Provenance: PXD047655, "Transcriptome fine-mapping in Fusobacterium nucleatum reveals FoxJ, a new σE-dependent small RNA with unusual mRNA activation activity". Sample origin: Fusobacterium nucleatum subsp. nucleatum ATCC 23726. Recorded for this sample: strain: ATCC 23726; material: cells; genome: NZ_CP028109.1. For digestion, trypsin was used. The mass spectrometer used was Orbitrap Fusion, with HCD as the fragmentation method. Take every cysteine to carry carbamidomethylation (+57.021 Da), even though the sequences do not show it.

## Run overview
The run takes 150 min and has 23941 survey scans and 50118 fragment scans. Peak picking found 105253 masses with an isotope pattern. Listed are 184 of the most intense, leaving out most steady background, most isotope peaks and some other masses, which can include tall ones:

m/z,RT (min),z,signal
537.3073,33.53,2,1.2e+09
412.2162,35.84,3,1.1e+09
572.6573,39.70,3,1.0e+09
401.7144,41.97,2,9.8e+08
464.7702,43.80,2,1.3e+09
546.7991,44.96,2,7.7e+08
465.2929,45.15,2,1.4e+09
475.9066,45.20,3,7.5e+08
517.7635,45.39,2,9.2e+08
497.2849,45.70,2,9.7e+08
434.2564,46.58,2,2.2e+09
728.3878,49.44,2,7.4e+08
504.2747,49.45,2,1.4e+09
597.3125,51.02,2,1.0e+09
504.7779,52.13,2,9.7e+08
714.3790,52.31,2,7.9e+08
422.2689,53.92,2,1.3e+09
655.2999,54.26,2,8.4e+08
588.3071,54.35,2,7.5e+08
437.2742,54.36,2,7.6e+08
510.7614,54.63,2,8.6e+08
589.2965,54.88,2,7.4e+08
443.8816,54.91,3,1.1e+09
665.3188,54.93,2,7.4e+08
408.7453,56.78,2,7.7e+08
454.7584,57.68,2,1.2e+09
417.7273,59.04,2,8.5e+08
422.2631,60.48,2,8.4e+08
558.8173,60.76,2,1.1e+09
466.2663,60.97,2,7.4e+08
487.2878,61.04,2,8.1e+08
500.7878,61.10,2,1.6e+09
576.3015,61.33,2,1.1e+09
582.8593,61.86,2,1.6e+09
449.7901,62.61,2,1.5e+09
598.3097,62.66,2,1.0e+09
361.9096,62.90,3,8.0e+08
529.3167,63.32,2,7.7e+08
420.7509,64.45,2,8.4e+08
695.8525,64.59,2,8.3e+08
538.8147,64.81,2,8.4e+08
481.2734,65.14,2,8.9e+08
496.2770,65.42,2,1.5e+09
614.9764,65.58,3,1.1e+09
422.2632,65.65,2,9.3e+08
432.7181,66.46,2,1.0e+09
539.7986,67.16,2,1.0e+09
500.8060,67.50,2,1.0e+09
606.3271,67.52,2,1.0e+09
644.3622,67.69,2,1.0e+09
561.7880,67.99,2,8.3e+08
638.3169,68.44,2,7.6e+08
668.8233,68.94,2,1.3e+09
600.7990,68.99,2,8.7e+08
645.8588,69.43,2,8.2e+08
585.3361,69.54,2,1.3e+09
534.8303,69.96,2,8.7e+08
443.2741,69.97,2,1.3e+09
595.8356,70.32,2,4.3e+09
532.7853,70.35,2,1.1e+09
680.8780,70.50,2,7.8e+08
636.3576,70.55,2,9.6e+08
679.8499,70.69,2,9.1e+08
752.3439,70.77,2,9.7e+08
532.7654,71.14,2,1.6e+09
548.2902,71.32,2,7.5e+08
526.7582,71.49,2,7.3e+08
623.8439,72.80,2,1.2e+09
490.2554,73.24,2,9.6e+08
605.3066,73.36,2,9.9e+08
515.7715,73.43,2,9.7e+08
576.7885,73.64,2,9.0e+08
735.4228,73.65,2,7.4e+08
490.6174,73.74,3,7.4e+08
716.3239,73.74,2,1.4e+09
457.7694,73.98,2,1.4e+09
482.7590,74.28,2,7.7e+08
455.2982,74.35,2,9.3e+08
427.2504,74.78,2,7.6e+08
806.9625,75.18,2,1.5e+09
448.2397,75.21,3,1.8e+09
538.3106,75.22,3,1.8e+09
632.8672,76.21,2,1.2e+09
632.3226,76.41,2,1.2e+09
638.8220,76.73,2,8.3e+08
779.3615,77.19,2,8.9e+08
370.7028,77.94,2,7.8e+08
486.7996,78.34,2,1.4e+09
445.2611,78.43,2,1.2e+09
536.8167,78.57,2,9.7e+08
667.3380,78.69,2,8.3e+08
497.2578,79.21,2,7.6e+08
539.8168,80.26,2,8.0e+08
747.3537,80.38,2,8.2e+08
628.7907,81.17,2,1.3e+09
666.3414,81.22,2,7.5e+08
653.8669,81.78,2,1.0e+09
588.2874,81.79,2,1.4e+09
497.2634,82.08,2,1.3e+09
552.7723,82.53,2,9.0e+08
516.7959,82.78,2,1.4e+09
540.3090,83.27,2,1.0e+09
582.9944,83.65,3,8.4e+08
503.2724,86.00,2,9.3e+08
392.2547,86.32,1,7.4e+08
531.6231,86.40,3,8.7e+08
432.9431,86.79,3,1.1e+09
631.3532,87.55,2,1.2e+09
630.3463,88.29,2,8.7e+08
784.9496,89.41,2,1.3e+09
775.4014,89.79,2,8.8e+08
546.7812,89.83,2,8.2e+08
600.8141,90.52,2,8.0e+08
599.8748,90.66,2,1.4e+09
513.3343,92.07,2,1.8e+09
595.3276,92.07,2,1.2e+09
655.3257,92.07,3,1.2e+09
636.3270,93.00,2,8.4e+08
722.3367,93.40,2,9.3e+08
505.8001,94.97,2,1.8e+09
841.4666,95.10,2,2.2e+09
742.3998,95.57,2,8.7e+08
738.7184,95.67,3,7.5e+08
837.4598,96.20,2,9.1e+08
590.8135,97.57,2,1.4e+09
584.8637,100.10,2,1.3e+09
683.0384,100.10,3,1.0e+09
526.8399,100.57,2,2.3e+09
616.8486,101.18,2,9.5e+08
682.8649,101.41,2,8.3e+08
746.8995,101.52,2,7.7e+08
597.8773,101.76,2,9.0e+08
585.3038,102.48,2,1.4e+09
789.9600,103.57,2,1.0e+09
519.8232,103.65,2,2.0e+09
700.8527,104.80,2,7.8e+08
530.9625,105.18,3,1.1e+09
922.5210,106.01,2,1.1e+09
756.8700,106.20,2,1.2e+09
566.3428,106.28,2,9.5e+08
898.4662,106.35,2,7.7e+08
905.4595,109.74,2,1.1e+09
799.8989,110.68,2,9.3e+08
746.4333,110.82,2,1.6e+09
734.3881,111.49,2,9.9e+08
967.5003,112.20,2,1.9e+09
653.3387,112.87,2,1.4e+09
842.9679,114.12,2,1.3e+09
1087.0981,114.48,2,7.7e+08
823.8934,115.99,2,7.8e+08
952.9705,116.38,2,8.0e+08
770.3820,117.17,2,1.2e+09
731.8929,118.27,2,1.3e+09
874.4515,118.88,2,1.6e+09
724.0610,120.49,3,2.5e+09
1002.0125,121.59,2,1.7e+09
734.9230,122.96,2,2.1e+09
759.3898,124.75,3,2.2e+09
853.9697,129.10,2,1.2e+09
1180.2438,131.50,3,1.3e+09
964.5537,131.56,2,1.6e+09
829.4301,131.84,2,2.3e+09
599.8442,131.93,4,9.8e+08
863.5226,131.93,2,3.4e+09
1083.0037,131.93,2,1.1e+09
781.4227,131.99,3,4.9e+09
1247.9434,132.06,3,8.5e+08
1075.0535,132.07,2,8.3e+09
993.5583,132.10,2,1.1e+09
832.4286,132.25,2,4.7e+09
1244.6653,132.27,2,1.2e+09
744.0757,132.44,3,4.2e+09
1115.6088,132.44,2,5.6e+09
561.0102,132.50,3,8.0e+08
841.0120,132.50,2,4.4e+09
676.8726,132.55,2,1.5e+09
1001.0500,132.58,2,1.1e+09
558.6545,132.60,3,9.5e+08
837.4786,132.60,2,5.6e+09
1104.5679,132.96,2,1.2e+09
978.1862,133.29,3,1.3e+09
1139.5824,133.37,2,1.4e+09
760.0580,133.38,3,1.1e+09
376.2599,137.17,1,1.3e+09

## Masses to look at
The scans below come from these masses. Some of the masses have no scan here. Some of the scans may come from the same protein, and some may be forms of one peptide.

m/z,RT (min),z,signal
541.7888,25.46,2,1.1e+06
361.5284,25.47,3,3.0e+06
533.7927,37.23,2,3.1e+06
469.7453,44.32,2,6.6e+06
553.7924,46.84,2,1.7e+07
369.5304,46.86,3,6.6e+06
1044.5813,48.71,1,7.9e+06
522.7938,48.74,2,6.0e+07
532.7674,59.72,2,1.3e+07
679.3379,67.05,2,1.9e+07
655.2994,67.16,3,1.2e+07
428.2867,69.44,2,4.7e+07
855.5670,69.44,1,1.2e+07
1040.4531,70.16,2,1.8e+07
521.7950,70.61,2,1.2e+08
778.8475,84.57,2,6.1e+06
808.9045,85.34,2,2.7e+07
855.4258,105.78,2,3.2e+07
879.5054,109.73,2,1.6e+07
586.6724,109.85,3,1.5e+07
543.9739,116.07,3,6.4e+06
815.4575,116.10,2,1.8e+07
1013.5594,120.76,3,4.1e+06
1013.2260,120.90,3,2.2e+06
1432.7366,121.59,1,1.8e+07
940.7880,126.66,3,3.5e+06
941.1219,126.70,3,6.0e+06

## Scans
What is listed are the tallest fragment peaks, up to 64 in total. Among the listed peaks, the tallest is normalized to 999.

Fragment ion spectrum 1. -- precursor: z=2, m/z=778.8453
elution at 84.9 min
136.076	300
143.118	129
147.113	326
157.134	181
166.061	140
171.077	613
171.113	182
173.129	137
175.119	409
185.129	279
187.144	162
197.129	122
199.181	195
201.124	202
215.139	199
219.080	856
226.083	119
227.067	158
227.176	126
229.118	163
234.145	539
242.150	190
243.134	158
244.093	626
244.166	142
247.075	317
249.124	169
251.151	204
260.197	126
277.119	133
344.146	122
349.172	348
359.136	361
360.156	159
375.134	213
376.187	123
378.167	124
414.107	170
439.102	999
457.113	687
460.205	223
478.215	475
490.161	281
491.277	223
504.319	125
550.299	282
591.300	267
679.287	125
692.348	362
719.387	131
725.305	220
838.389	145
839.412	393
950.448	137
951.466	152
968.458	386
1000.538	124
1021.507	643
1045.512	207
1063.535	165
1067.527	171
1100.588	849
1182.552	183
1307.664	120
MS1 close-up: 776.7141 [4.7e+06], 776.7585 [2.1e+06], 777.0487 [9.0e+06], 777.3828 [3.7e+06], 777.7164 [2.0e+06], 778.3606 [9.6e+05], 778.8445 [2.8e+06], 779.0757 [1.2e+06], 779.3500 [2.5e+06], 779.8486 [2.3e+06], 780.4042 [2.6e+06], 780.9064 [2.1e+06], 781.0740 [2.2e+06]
Peptide: DMQDVEFTIEDSK, probability 99%
Source protein: Pyruvate, phosphate dikinase (ppdK, D5RDT8)
Peaks accounted for:
147.113 y1
219.080 a2
234.145 y2
247.075 b2
344.146 DVE internal
349.172 y3
360.156 EFT-H2O internal
375.134 b3
376.187 VEF internal
378.167 EFT internal
460.205 y4-H2O
478.215 y4
490.161 b4
591.300 y5
692.348 y6
839.412 y7
950.448 y8-H2O
968.458 y8
1067.527 y9
1182.552 y10

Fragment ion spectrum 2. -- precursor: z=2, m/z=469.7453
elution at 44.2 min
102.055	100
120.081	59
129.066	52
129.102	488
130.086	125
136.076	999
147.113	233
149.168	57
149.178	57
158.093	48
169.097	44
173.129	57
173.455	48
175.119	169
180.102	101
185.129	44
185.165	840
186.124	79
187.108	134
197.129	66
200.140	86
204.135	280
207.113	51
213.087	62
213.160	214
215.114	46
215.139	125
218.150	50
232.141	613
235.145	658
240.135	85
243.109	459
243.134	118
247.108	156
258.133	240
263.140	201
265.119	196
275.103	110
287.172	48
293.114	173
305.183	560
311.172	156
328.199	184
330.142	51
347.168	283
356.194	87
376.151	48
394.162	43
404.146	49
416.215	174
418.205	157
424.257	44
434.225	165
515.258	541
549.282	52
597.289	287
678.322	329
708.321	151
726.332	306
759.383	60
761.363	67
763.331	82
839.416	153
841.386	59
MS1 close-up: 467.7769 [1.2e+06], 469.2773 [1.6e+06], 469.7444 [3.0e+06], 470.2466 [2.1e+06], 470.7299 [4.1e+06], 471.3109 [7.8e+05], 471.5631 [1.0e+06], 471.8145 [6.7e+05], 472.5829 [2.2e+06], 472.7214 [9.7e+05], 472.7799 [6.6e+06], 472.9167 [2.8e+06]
Peptide: VLEYETGK, probability 99%
Source protein: Pyruvate, phosphate dikinase (ppdK, D5RDT8)
Peaks accounted for:
102.055 Imm-E
129.102 y1-H2O
130.086 y1-NH3
136.076 Imm-Y
147.113 y1
185.165 a2
186.124 y2-H2O
187.108 y2-NH3
204.135 y2
213.160 b2
287.172 y3-H2O
305.183 y3
376.151 YET-H2O internal
394.162 YET internal
416.215 y4-H2O
434.225 y4
597.289 y5
708.321 y6-H2O
726.332 y6
839.416 y7

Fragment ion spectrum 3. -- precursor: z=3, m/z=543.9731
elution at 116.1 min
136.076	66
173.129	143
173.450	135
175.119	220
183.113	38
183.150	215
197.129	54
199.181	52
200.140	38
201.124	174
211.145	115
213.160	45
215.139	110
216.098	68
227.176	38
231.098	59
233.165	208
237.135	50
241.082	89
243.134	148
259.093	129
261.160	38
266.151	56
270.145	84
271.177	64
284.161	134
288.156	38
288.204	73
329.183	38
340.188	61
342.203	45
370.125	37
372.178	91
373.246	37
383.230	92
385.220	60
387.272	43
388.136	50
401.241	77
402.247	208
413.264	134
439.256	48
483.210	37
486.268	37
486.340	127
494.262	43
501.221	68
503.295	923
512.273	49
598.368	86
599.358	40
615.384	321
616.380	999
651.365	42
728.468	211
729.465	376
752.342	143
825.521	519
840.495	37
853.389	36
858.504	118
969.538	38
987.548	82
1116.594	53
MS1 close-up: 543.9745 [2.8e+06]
Peptide: LSTVLEEEILTNIR, probability 99%
Source protein: Pyruvate, phosphate dikinase (ppdK, D5RDT8)
Peaks accounted for:
173.129 a2
175.119 y1
183.113 b2-H2O
197.129 LT-H2O internal
199.181 IL-CO internal
201.124 b2
213.160 VL internal
215.139 LT internal
216.098 TN internal
227.176 IL internal
231.098 EE-CO internal
241.082 EE-H2O internal
243.134 LE internal
259.093 EE internal
270.145 STV-H2O internal
271.177 y2-NH3
284.161 b3-H2O
288.156 STV internal
288.204 y2
329.183 LTN internal
342.203 VLE internal
370.125 EEE-H2O internal
372.178 LEE internal
373.246 a4
383.230 b4-H2O
385.220 y3-NH3
388.136 EEE internal
401.241 b4
402.247 y3
486.268 y4-NH3
501.221 LEEE internal
503.295 y4
598.368 y5-H2O
599.358 y5-NH3
616.380 y5
729.465 y6
840.495 y7-H2O
858.504 y7
969.538 y8-H2O
987.548 y8
1116.594 y9

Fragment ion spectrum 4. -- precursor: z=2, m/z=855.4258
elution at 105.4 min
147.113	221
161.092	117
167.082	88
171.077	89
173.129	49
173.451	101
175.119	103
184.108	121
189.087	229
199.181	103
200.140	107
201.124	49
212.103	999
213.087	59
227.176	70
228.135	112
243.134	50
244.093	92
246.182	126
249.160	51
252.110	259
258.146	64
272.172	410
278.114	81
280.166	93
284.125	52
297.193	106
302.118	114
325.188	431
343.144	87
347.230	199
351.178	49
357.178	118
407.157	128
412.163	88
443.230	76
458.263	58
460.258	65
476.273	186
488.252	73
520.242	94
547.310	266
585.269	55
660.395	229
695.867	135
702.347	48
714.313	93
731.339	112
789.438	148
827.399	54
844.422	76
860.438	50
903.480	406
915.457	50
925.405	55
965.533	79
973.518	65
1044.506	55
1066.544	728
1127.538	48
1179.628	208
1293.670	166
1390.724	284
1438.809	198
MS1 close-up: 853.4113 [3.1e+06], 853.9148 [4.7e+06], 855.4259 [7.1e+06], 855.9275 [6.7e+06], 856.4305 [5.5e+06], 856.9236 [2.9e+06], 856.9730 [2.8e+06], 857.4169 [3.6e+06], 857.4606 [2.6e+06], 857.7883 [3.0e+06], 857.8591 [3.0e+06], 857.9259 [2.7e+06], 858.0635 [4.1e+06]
Peptide: TSMPNIYNELAETVK, probability 99%
Source protein: Pyruvate, phosphate dikinase (ppdK, D5RDT8)
Peaks accounted for:
147.113 y1
161.092 a2
171.077 b2-H2O
173.129 TV-CO internal
184.108 PN-CO internal
189.087 b2
200.140 NI-CO internal
201.124 TV internal
212.103 PN internal
228.135 NI internal
243.134 EL internal
244.093 NE internal
246.182 y2
278.114 YN internal
302.118 b3-H2O
325.188 PNI internal
343.144 MPN internal
347.230 y3
357.178 NEL internal
407.157 YNE internal
458.263 y4-H2O
476.273 y4
488.252 PNIY internal
520.242 IYNE internal
547.310 y5
660.395 y6
695.867 y12^2
731.339 PNIYNE internal
789.438 y7
903.480 y8
1066.544 y9
1179.628 y10
1293.670 y11
1390.724 y12

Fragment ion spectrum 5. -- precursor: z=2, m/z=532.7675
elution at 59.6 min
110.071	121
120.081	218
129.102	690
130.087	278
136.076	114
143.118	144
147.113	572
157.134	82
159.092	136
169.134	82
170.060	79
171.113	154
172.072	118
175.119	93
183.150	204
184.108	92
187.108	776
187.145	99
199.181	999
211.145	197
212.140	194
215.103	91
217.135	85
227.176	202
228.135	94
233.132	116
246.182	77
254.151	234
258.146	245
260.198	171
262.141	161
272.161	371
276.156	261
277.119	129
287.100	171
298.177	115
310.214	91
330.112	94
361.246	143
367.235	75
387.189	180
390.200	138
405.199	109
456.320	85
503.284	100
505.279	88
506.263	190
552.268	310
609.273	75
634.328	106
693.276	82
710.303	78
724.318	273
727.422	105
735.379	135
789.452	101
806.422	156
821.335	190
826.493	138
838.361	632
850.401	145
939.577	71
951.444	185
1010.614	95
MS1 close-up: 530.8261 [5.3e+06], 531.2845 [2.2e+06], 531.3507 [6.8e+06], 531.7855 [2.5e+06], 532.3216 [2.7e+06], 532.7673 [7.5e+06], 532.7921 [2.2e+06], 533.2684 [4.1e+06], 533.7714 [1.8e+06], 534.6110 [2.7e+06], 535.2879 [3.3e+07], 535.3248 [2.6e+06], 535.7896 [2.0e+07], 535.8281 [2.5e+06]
Peptide: LLNGDFEEK, probability 99%
Source protein: Pyruvate, phosphate dikinase (ppdK, D5RDT8)
Peaks accounted for:
120.081 Imm-F
129.102 y1-H2O
130.087 y1-NH3
147.113 y1
199.181 a2
227.176 b2
258.146 y2-H2O
276.156 y2
287.100 NGD internal
387.189 y3-H2O
405.199 y3
552.268 y4
724.318 y6
821.335 y7-NH3
838.361 y7
951.444 y8

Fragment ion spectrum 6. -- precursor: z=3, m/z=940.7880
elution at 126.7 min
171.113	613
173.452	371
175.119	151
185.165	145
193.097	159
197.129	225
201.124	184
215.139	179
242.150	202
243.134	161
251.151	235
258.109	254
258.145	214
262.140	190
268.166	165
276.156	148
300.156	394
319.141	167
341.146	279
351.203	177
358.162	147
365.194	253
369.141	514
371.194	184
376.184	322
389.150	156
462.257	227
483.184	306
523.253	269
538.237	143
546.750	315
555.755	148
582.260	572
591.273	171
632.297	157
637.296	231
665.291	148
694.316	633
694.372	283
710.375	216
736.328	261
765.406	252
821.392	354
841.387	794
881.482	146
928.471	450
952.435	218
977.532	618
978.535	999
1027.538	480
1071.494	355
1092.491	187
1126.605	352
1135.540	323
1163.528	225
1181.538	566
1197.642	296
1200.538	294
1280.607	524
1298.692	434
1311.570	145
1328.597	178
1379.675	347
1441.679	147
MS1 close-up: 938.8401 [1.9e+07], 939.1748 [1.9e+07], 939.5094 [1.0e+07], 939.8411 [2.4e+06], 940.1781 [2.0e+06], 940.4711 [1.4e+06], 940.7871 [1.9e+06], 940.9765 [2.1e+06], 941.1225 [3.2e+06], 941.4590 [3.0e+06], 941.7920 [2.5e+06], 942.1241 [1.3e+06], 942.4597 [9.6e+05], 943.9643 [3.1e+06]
Peptide: LHNIDNNMGTAVVIQEMVFGNFNDK, probability 99%
Source protein: Pyruvate, phosphate dikinase (ppdK, D5RDT8)
Peaks accounted for:
171.113 AV internal
242.150 IQ internal
251.151 b2
258.109 QE internal
262.140 y2
319.141 FGN internal
365.194 b3
371.194 IQE internal
376.184 y3
389.150 QEM internal
523.253 y4
546.750 b10-H2O^2
555.755 b10^2
591.273 b11^2
632.297 b12-NH3^2
637.296 y5
694.316 y6
821.392 b7
841.387 y7
952.435 b8
1071.494 y9
1092.491 b10-H2O
1163.528 b11-H2O
1181.538 b11
1200.538 y10
1280.607 b12
1311.570 y11-NH3
1328.597 y11
1379.675 b13
1441.679 y12

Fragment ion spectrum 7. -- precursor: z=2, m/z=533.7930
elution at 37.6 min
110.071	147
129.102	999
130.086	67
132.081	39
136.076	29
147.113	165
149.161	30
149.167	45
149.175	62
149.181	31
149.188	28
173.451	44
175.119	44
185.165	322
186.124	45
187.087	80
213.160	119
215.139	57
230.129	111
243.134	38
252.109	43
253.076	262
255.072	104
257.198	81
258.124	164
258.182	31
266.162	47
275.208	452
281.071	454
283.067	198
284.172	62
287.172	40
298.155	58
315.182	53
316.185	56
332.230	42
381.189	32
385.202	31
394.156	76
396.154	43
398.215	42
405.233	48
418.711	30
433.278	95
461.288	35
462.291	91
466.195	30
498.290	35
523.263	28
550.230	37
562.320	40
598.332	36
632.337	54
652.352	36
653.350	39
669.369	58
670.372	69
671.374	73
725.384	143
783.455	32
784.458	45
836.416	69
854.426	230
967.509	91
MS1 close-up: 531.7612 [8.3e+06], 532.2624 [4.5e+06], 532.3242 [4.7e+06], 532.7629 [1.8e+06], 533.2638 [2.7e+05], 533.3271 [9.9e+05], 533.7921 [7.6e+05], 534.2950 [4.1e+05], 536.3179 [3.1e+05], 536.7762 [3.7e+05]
Compared with scan 2, the neutral mass is about 128.10 Da heavier. The peaks in common include scan 2's b2 and y1. Shifted by that mass: scan 2's y2 to 332.230 (y3 here), y3 to 433.278 (y4 here), y4 to 562.320 (y5 here), y5 to 725.384 (y6 here), y6 to 854.426 (y7 here).
Peptide: VLEYETGKK, probability 99%
Source protein: Pyruvate, phosphate dikinase (ppdK, D5RDT8)
Peaks accounted for:
129.102 y1-H2O
130.086 y1-NH3
136.076 Imm-Y
147.113 y1
185.165 a2
213.160 b2
257.198 y2-H2O
258.182 y2-NH3
275.208 y2
287.172 TGK internal
332.230 y3
418.711 y7-H2O^2
433.278 y4
562.320 y5
725.384 y6
836.416 y7-H2O
854.426 y7
967.509 y8

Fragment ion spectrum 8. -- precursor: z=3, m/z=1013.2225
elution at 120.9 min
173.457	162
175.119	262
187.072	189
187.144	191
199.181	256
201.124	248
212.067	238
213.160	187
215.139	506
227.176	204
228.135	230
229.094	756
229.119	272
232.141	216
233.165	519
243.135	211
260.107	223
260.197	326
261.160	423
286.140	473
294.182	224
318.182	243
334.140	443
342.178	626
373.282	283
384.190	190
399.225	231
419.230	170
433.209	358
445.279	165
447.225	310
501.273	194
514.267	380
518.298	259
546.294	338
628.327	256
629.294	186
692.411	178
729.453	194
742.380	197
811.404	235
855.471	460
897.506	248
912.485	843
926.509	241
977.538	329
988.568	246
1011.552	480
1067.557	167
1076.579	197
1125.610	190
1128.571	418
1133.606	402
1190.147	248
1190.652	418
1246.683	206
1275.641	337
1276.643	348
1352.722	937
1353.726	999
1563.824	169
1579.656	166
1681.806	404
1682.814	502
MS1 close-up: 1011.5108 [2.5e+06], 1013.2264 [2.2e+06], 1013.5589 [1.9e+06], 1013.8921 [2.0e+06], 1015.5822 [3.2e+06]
Peptide: IFGEVLLNAQGEDIVAGIRTPDNIELLK, probability 90%
Source protein: Pyruvate, phosphate dikinase (ppdK, D5RDT8)
Peaks accounted for:
187.144 y3^2
233.165 a2
260.197 y2
261.160 b2
318.182 b3
373.282 y3
419.230 a4
447.225 b4
518.298 a5
546.294 b5
729.453 y6
926.509 y26^3
1076.579 y20^2
1133.606 y21^2
1190.147 y22^2
1190.652 y22^2 iso1
1246.683 y23^2

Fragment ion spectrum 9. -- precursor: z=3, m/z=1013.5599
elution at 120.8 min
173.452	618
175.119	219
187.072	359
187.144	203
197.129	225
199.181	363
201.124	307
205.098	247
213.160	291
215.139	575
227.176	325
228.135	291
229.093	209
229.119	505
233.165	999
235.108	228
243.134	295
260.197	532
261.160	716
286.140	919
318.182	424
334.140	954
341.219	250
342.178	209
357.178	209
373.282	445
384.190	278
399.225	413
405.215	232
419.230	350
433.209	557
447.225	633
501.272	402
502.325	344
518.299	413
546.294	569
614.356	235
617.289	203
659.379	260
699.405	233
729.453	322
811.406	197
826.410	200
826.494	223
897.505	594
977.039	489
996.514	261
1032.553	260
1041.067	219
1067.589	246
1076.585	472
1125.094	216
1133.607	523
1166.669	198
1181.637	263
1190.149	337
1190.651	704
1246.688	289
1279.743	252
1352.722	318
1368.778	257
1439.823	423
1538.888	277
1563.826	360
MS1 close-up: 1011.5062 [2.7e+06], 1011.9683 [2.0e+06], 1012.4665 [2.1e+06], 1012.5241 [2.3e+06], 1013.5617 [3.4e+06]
Peptide: IFGEVLLNAQGEDIVAGIRTPDNIELLK as its M+1 isotope, probability 99%
Source protein: Pyruvate, phosphate dikinase (ppdK, D5RDT8)
Peaks accounted for:
187.072 GE internal
187.144 y3^2
199.181 LL-CO internal
201.124 EV-CO internal
205.098 FG internal
213.160 VL internal
215.139 IE-CO internal
227.176 LL internal
228.135 LN internal
229.119 EV internal
233.165 a2
243.134 IE internal
260.197 y2
261.160 b2
286.140 GEV internal
318.182 b3
334.140 FGE internal
341.219 LLN internal
357.178 NIE internal
373.282 y3
399.225 GEVL internal
419.230 a4
433.209 FGEV internal
447.225 b4
502.325 y4
518.299 a5
546.294 b5
659.379 b6
729.453 y6
826.494 y15^2
977.039 y18^2
1032.553 y19-NH3^2
1041.067 y19^2
1067.589 b10-H2O
1076.585 y20^2
1125.094 y21-NH3^2
1133.607 y21^2
1190.149 y22^2
1190.651 y22^2 iso1
1246.688 y23^2
1368.778 y12
1439.823 y13
1538.888 y14

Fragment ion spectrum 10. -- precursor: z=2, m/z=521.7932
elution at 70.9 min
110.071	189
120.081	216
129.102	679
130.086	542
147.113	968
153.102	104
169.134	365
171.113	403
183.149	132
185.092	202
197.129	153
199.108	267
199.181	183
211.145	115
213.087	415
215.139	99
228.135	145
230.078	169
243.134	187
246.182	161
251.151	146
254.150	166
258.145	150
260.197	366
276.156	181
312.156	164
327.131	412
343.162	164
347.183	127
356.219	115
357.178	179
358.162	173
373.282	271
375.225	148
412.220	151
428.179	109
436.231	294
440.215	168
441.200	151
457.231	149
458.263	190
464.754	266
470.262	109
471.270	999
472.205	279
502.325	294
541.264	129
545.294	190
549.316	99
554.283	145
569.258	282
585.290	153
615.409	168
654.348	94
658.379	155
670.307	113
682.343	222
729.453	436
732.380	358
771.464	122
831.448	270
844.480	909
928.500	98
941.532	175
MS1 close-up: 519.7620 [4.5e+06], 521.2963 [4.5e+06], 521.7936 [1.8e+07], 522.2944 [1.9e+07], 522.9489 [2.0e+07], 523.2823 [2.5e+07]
Against scan 8, this peptide measures about 1995.07 Da lighter. Shared peaks include scan 8's y2, y3 and y6.
Peptide: TPDNIELLK, probability 99%
Source protein: Pyruvate, phosphate dikinase (ppdK, D5RDT8)
Peaks accounted for:
129.102 y1-H2O
130.086 y1-NH3
147.113 y1
171.113 a2
199.108 b2
260.197 y2
327.131 PDN internal
343.162 DNI internal
356.219 IEL internal
357.178 NIE internal
373.282 y3
428.179 b4
440.215 PDNI internal
470.262 NIEL internal
471.270 y8^2
472.205 DNIE internal
502.325 y4
541.264 b5
569.258 PDNIE internal
615.409 y5
670.307 b6
682.343 PDNIEL internal
729.453 y6
844.480 y7
941.532 y8
Probable second peptide in the scan: LPVDELVEK, 2+, precursor 521.30. Ions: b2 211.145, y2 276.156, y3 375.225, b5 554.283, y6 732.380, y7 831.448, y8 928.500

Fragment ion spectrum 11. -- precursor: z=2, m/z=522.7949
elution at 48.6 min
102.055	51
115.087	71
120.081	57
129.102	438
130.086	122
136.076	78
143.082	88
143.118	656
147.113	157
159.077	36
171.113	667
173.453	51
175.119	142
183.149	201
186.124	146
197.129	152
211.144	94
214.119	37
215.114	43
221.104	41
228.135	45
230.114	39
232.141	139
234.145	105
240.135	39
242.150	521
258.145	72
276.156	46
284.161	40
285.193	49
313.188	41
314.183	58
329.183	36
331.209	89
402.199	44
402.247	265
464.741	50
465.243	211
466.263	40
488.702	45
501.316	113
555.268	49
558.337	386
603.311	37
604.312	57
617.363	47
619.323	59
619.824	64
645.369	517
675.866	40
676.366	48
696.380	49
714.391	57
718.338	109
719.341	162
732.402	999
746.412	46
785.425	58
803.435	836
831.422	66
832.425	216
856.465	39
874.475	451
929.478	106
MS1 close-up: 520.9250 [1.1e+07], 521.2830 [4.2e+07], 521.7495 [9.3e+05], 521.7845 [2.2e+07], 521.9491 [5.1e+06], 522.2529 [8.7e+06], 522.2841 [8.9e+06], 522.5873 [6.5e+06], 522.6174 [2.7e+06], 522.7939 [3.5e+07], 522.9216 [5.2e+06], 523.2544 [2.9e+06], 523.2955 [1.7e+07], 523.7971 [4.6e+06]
Peptide: GLAASSGVAVGR, probability 99%
Source protein: Pyruvate, phosphate dikinase (ppdK, D5RDT8)
Peaks accounted for:
115.087 AA-CO internal
143.082 AA internal
143.118 a2
159.077 AS internal
171.113 b2
175.119 y1
215.114 y2-NH3
228.135 GVA internal
230.114 AAS internal
232.141 y2
242.150 b3
285.193 a4
313.188 b4
314.183 y3-NH3
331.209 y3
402.247 y4
501.316 y5
558.337 y6
645.369 y7
732.402 y8
785.425 y9-H2O
803.435 y9
856.465 y10-H2O
874.475 y10

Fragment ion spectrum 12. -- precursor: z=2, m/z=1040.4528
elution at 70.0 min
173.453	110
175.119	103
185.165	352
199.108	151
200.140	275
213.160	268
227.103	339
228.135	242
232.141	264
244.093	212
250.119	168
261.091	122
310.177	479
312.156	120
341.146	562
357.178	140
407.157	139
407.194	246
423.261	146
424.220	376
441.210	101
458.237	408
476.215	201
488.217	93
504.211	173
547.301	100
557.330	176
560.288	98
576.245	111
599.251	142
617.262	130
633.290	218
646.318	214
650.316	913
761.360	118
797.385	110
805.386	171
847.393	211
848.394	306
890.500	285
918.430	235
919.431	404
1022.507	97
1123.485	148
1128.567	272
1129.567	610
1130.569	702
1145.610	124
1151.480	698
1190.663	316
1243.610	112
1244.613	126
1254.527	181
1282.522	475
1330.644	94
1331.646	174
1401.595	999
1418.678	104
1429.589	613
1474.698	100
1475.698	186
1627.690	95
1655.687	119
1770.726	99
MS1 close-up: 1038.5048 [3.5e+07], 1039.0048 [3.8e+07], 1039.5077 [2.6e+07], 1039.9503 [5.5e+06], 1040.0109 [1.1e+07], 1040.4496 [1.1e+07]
Peptide: NIYREECGEMFPENYK as its M+1 isotope, probability 99%
Source protein: Pyruvate, phosphate dikinase (ppdK, D5RDT8)
Peaks accounted for:
200.140 a2
228.135 b2
310.177 y2
341.146 PEN internal
407.157 ENY internal
407.194 y3-NH3
424.220 y3
488.217 FPEN internal
504.211 PENY internal
547.301 b4
576.245 b9^2
633.290 y5-NH3
650.316 y5
797.385 y6
805.386 b6
1123.485 a9
1151.480 b9
1254.527 a10
1282.522 b10
1401.595 a11
1429.589 b11
1627.690 a13
1655.687 b13

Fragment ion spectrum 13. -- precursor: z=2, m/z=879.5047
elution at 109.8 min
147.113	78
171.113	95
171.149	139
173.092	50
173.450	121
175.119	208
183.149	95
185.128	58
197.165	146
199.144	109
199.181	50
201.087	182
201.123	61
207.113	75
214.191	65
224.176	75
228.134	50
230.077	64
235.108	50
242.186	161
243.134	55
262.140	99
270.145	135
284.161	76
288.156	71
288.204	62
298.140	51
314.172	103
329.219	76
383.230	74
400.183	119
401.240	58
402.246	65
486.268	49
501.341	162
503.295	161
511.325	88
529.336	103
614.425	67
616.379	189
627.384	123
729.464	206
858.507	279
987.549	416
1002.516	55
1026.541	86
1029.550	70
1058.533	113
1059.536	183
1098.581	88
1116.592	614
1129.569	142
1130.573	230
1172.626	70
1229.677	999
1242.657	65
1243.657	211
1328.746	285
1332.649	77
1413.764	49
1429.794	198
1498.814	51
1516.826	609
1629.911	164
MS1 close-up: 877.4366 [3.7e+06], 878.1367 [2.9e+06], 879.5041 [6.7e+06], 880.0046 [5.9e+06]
Compared with scan 3, this peptide measures about 128.10 Da heavier. The peaks in common include scan 3's y2, y3, y4, y5, y6, y7, y8 and y9. Moved by the same mass: that scan's b2 to 329.219 (b3 here), b4 to 529.336 (b5 here).
Peptide: KLSTVLEEEILTNIR, probability 99%
Source protein: Pyruvate, phosphate dikinase (ppdK, D5RDT8)
Peaks accounted for:
175.119 y1
201.123 LS internal
214.191 a2
224.176 b2-H2O
228.134 NI internal
242.186 b2
243.134 LE internal
270.145 STV-H2O internal
288.156 STV internal
288.204 y2
329.219 b3
401.240 LSTV internal
402.246 y3
486.268 y4-NH3
501.341 a5
503.295 y4
511.325 b5-H2O
529.336 b5
616.379 y5
729.464 y6
858.507 y7
987.549 y8
1029.550 b9
1098.581 y9-H2O
1116.592 y9
1229.677 y10
1328.746 y11
1429.794 y12
1498.814 y13-H2O
1516.826 y13
1629.911 y14
Probable second peptide in the scan: DGGLGIIAGGGMEPELLR, 2+, precursor 877.96. Ions: b3 230.077, b5 400.183, y5 627.384, y10 1058.533, y11 1129.569, y12 1242.657

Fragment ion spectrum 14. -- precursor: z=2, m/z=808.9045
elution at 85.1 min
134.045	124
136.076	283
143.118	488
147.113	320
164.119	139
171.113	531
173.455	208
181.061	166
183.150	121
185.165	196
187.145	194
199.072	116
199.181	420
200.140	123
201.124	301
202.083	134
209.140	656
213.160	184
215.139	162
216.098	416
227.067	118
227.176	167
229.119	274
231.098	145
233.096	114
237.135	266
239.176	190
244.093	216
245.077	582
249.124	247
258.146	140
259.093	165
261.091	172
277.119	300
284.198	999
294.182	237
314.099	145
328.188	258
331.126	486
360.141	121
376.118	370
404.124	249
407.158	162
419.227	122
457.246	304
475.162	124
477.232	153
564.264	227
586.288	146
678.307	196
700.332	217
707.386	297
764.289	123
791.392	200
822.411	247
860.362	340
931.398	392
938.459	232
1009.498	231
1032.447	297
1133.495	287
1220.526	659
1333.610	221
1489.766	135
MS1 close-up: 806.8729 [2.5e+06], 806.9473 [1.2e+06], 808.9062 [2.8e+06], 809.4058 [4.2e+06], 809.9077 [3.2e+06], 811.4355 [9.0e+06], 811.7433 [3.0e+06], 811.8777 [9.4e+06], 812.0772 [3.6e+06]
Peptide: GIIISTTACNEYFK, probability 99%
Source protein: Pyruvate, phosphate dikinase (ppdK, D5RDT8)
Peaks accounted for:
136.076 Imm-Y
143.118 a2
147.113 y1
171.113 b2
284.198 b3
294.182 y2
404.124 CNE internal
407.158 NEY internal
457.246 y3
475.162 ACNE internal
586.288 y4
700.332 y5
860.362 y6
931.398 y7
1032.447 y8
1133.495 y9
1220.526 y10
1333.610 y11

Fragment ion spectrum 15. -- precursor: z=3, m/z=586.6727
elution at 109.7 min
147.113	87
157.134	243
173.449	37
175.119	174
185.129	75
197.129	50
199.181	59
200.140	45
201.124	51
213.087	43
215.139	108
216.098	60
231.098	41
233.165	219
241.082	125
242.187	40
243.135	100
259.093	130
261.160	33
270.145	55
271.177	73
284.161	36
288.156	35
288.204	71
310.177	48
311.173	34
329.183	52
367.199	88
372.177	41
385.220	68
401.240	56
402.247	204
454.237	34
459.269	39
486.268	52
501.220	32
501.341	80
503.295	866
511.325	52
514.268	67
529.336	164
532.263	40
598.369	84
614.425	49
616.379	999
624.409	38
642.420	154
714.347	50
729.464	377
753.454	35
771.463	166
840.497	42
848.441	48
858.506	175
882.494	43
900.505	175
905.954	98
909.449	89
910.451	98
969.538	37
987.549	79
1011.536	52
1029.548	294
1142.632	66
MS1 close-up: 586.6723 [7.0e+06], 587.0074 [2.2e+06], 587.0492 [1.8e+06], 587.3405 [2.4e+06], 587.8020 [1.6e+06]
Same neutral mass as scan 13, at another charge and at about the same time. Recurring here: scan 13's y1, y2, y3, y4, y5, y6, y7 and y8.
Peptide: KLSTVLEEEILTNIR, probability 99%
Source protein: Pyruvate, phosphate dikinase (ppdK, D5RDT8)
Peaks accounted for:
175.119 y1
197.129 LT-H2O internal
201.124 LS internal
215.139 LT internal
216.098 TN internal
231.098 EE-CO internal
241.082 EE-H2O internal
242.187 b2
243.135 LE internal
259.093 EE internal
270.145 STV-H2O internal
271.177 y2-NH3
288.156 STV internal
288.204 y2
311.173 LTN-H2O internal
329.183 LTN internal
372.177 LEE internal
385.220 y3-NH3
401.240 LSTV internal
402.247 y3
486.268 y4-NH3
501.220 LEEE internal
501.341 a5
503.295 y4
511.325 b5-H2O
529.336 b5
598.369 y5-H2O
614.425 a6
616.379 y5
624.409 b6-H2O
642.420 b6
729.464 y6
753.454 b7-H2O
771.463 b7
840.497 y7-H2O
858.506 y7
882.494 b8-H2O
900.505 b8
969.538 y8-H2O
987.549 y8
1011.536 b9-H2O
1029.548 b9
1142.632 b10

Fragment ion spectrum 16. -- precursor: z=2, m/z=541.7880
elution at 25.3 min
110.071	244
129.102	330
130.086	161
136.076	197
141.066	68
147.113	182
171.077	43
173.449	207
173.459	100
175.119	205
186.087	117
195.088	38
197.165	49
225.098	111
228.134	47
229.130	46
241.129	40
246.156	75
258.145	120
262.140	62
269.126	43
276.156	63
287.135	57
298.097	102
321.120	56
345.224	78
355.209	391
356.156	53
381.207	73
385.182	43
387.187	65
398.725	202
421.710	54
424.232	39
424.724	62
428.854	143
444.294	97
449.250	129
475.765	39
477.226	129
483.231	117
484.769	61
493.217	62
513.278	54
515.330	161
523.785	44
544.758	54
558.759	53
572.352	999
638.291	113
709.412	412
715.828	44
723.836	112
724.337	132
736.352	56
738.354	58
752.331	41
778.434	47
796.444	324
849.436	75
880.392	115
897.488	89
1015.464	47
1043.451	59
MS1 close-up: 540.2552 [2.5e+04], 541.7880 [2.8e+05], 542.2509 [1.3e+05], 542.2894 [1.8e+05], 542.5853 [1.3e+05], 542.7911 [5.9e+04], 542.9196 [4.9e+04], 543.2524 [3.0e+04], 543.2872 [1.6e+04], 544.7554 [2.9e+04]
Peptide: GGATSHGAVVAR, probability 99%
Source protein: Pyruvate, phosphate dikinase (ppdK, D5RDT8)
Peaks accounted for:
110.071 Imm-H
175.119 y1
186.087 b3
195.088 HG internal
225.098 SH internal
228.134 GAV internal
229.130 y2-NH3
246.156 y2
269.126 b4-H2O
287.135 b4
345.224 y3
355.209 y7^2
356.156 b5-H2O
398.725 y8^2
444.294 y4
449.250 y9^2
475.765 y10-H2O^2
484.769 y10^2
493.217 b6-H2O
513.278 y11^2
515.330 y5
572.352 y6
709.412 y7
738.354 b9
778.434 y8-H2O
796.444 y8
897.488 y9

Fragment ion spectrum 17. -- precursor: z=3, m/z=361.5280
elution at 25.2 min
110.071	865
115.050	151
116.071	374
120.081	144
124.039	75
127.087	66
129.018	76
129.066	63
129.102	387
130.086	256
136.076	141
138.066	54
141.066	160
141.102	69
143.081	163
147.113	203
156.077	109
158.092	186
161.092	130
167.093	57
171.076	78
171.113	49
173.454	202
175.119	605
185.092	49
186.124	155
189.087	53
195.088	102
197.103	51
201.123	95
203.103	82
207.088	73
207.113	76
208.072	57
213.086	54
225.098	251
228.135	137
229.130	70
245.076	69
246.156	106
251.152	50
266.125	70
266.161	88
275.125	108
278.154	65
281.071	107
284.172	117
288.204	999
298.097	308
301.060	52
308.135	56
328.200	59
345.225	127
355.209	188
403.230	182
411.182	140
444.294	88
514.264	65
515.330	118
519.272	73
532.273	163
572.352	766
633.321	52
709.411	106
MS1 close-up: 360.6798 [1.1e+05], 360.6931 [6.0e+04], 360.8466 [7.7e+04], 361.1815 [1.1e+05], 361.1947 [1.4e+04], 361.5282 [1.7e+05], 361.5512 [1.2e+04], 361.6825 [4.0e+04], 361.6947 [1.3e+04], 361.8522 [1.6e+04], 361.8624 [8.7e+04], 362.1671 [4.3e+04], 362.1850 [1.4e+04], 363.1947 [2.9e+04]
The same neutral mass as scan 16, at another charge and at about the same time. The peaks in common include scan 16's y1, y2, y3, y4, y5, y6, y7 and y7^2.
Peptide: GGATSHGAVVAR, probability 99%
Source protein: Pyruvate, phosphate dikinase (ppdK, D5RDT8)
Peaks accounted for:
110.071 Imm-H
115.050 b2
158.092 a3
175.119 y1
228.135 GAV internal
229.130 y2-NH3
246.156 y2
266.125 HGA internal
328.200 y3-NH3
345.225 y3
355.209 y7^2
444.294 y4
515.330 y5
572.352 y6
709.411 y7

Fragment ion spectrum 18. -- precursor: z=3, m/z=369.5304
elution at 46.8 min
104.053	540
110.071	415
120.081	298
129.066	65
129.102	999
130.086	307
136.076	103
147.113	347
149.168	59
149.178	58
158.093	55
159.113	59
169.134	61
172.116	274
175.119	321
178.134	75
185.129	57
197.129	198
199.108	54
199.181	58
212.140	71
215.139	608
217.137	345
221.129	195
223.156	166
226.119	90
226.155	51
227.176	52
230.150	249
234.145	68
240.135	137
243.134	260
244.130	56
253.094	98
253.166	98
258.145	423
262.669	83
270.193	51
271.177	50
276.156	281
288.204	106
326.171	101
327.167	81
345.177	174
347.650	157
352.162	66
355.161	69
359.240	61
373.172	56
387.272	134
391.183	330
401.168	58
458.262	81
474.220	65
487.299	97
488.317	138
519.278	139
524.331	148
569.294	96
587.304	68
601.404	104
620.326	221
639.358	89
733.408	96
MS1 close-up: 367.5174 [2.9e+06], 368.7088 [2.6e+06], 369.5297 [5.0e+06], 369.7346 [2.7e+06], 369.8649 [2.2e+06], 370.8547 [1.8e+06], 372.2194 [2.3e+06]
Peptide: MLEITKDEK, probability 99%
Source protein: Pyruvate, phosphate dikinase (ppdK, D5RDT8)
Peaks accounted for:
104.053 Imm-M
129.102 y1-H2O
130.086 y1-NH3
147.113 y1
217.137 a2
258.145 y2-H2O
276.156 y2
327.167 TKD-H2O internal
345.177 TKD internal
373.172 y3-H2O
391.183 y3
458.262 ITKD internal
474.220 TKDE internal
519.278 y4
620.326 y5
733.408 y6

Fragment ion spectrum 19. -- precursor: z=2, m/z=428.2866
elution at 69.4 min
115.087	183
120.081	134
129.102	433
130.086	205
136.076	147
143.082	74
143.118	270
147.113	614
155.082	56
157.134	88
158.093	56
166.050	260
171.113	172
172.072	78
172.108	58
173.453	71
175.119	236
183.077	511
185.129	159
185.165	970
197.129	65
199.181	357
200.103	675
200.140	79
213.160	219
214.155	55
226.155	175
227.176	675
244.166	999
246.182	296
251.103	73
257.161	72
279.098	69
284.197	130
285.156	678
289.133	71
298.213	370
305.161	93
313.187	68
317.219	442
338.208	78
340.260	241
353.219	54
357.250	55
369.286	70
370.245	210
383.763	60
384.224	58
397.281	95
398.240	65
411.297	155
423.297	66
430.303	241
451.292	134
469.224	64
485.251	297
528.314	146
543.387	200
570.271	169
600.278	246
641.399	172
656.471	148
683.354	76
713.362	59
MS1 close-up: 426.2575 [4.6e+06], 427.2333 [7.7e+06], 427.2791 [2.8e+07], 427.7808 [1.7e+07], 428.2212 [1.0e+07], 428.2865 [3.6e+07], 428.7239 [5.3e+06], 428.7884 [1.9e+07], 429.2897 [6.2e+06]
Peptide: AQILIAVK, probability 99%
Source protein: Pyruvate, phosphate dikinase (ppdK, D5RDT8)
Peaks accounted for:
129.102 y1-H2O
130.086 y1-NH3
147.113 y1
172.108 a2
183.077 b2-NH3
200.103 b2
246.182 y2
284.197 IAV internal
298.213 LIA internal
313.187 b3
317.219 y3
340.260 ILI internal
397.281 LIAV internal
411.297 ILIA internal
430.303 y4
543.387 y5
656.471 y6

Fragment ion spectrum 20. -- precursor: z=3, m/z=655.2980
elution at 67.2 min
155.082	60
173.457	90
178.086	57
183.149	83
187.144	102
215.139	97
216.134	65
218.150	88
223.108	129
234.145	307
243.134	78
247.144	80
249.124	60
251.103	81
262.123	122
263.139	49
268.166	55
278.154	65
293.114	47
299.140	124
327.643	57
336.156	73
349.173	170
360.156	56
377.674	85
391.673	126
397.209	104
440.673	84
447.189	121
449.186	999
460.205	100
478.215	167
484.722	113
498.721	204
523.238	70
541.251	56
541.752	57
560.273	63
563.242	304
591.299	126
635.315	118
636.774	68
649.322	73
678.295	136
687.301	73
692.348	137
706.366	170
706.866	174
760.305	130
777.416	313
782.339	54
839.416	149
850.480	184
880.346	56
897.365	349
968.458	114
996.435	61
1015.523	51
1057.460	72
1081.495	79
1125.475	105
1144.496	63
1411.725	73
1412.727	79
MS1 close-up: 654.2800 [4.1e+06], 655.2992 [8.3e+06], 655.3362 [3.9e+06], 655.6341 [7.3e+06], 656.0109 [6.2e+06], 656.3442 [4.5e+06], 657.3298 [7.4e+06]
Relative to scan 1, this peptide measures about 407.20 Da heavier. Shared peaks include scan 1's y2, y3, y4, y5, y6, y7 and y8. Shifted by that mass: that scan's b3 to 782.339 (b6 here), b4 to 897.365 (b7 here).
Peptide: HNRDMQDVEFTIEDSK, probability 99%
Source protein: Pyruvate, phosphate dikinase (ppdK, D5RDT8)
Peaks accounted for:
187.144 TI-CO internal
215.139 TI internal
216.134 y2-H2O
234.145 y2
243.134 IE internal
249.124 FT internal
262.123 b4^2
327.643 b5^2
349.173 y3
391.673 b6^2
440.673 b7-NH3^2
449.186 b7^2
460.205 y4-H2O
478.215 y4
498.721 b8^2
523.238 b4
563.242 b9^2
591.299 y5
636.774 b10^2
678.295 b11-H2O^2
687.301 b11^2
692.348 y6
782.339 b6
839.416 y7
880.346 b7-NH3
897.365 b7
968.458 y8
996.435 b8
1125.475 b9

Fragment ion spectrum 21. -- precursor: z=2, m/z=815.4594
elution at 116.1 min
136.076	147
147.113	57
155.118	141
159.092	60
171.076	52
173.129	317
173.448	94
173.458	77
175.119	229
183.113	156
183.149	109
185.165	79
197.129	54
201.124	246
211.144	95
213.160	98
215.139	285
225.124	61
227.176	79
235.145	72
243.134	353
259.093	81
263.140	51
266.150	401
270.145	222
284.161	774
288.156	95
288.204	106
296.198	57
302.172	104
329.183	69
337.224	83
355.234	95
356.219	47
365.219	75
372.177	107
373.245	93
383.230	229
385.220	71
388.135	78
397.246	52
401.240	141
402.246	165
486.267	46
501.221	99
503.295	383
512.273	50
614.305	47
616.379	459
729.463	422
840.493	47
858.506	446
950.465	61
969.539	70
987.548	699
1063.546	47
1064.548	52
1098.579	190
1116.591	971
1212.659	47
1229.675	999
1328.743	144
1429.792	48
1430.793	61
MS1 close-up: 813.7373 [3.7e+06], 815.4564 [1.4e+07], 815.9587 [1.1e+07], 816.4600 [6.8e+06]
Same neutral mass as scan 3, at another charge and at about the same time. The peaks in common include scan 3's y2, y3, y4, y5, y6, y7, y8 and y9.
Peptide: LSTVLEEEILTNIR, probability 99%
Source protein: Pyruvate, phosphate dikinase (ppdK, D5RDT8)
Peaks accounted for:
173.129 a2
175.119 y1
183.113 b2-H2O
185.165 VL-CO internal
197.129 LT-H2O internal
201.124 b2
213.160 VL internal
215.139 LT internal
225.124 LE-H2O internal
227.176 IL internal
243.134 LE internal
259.093 EE internal
270.145 STV-H2O internal
284.161 b3-H2O
288.156 STV internal
288.204 y2
302.172 b3
329.183 LTN internal
356.219 EIL internal
372.177 LEE internal
373.245 a4
383.230 b4-H2O
385.220 y3-NH3
388.135 EEE internal
401.240 b4
402.246 y3
486.267 y4-NH3
501.221 LEEE internal
503.295 y4
616.379 y5
729.463 y6
840.493 y7-H2O
858.506 y7
969.539 y8-H2O
987.548 y8
1098.579 y9-H2O
1116.591 y9
1212.659 y10-NH3
1229.675 y10
1328.743 y11
1429.792 y12
1430.793 y12 iso1

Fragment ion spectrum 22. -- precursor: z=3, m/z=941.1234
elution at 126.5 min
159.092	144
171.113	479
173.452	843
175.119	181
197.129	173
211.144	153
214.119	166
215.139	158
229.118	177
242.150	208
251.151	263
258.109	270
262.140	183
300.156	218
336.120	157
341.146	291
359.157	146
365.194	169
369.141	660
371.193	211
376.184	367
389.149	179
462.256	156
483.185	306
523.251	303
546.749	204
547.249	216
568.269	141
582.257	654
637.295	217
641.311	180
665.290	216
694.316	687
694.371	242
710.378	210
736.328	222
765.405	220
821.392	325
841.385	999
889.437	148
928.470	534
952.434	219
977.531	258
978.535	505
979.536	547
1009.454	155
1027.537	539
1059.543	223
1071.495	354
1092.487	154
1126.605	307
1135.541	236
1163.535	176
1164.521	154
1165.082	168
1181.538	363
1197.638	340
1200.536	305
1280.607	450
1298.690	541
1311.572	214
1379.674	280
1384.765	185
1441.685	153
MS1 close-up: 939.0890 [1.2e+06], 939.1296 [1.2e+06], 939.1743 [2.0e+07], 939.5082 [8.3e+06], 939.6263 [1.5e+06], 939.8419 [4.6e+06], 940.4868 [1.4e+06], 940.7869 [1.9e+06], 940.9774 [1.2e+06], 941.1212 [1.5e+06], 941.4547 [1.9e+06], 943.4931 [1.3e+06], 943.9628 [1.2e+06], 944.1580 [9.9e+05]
Peptide: LHNIDNNMGTAVVIQEMVFGNFNDK as its M+1 isotope, probability 99%
Source protein: Pyruvate, phosphate dikinase (ppdK, D5RDT8)
Peaks accounted for:
171.113 AV internal
229.118 ID internal
242.150 IQ internal
251.151 b2
258.109 QE internal
262.140 y2
359.157 y3-NH3
365.194 b3
371.193 IQE internal
376.184 y3
389.149 QEM internal
523.251 y4
546.749 b10-H2O^2
547.249 b10-H2O^2 iso1
637.295 y5
694.316 y6
821.392 b7
841.385 y7
952.434 b8
1009.454 b9
1071.495 y9
1092.487 b10-H2O
1163.535 b11-H2O
1164.521 b11-NH3
1181.538 b11
1200.536 y10
1280.607 b12
1311.572 y11-NH3
1379.674 b13
1441.685 y12

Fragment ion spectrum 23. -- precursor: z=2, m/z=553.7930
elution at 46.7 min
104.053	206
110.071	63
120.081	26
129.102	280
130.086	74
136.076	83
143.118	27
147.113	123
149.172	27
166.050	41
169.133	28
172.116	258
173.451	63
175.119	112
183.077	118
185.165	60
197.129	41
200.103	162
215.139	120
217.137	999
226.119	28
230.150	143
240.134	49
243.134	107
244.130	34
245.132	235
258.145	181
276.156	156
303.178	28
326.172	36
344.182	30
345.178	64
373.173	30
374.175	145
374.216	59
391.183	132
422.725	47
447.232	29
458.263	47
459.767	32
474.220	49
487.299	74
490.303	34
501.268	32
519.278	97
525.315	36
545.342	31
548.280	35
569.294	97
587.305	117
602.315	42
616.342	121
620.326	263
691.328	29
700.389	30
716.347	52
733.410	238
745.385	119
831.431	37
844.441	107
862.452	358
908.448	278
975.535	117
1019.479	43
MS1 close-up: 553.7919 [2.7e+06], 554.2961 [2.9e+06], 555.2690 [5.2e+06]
The same neutral mass as scan 18, at another charge and at about the same time. Shared peaks include that scan's y1, y2, y3, y4, y5 and y6.
Peptide: MLEITKDEK, probability 99%
Source protein: Pyruvate, phosphate dikinase (ppdK, D5RDT8)
Peaks accounted for:
104.053 Imm-M
129.102 y1-H2O
130.086 y1-NH3
147.113 y1
197.129 IT-H2O internal
215.139 IT internal
217.137 a2
230.150 TK internal
243.134 LE internal
244.130 KD internal
245.132 b2
258.145 y2-H2O
276.156 y2
326.172 EIT-H2O internal
344.182 EIT internal
345.178 TKD internal
373.173 y3-H2O
374.175 b3
391.183 y3
422.725 y7-H2O^2
458.263 ITKD internal
474.220 TKDE internal
501.268 y4-H2O
519.278 y4
602.315 y5-H2O
620.326 y5
733.410 y6
831.431 b7
844.441 y7-H2O
862.452 y7
975.535 y8

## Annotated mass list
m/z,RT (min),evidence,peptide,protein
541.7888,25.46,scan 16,GGATSHGAVVAR,ppdK
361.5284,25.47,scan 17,GGATSHGAVVAR,ppdK
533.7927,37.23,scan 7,VLEYETGKK,ppdK
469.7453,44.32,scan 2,VLEYETGK,ppdK
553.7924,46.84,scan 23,MLEITKDEK,ppdK
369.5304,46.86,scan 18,MLEITKDEK,ppdK
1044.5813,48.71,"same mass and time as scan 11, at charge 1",GLAASSGVAVGR,ppdK
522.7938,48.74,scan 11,GLAASSGVAVGR,ppdK
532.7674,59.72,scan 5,LLNGDFEEK,ppdK
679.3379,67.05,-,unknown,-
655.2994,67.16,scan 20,HNRDMQDVEFTIEDSK,ppdK
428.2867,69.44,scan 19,AQILIAVK,ppdK
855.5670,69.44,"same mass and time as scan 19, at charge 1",AQILIAVK,ppdK
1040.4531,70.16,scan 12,NIYREECGEMFPENYK as its M+1 isotope,ppdK
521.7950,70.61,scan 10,TPDNIELLK,ppdK
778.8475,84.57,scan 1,DMQDVEFTIEDSK,ppdK
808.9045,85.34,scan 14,GIIISTTACNEYFK,ppdK
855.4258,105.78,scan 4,TSMPNIYNELAETVK,ppdK
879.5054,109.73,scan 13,KLSTVLEEEILTNIR,ppdK
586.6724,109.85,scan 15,KLSTVLEEEILTNIR,ppdK
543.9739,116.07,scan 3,LSTVLEEEILTNIR,ppdK
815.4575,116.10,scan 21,LSTVLEEEILTNIR,ppdK
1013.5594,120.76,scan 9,IFGEVLLNAQGEDIVAGIRTPDNIELLK as its M+1 isotope,ppdK
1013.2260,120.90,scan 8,IFGEVLLNAQGEDIVAGIRTPDNIELLK,ppdK
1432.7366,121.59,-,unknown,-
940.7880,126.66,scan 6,LHNIDNNMGTAVVIQEMVFGNFNDK,ppdK
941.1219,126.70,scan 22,LHNIDNNMGTAVVIQEMVFGNFNDK as its M+1 isotope,ppdK

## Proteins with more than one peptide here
- Scans 1, 2, 3, 4, 5, 6, 7, 8, 9, 10, 11, 12, 13, 14, 15, 16, 17, 18, 19, 20, 21, 22 and 23: 17 peptides of Pyruvate, phosphate dikinase (ppdK, D5RDT8). These scans cover residues 38-51, 55-78, 117-125, 167-190, 207-231, 249-291, 296-311, 357-365, 376-387 and 427-438 of its 851 residues.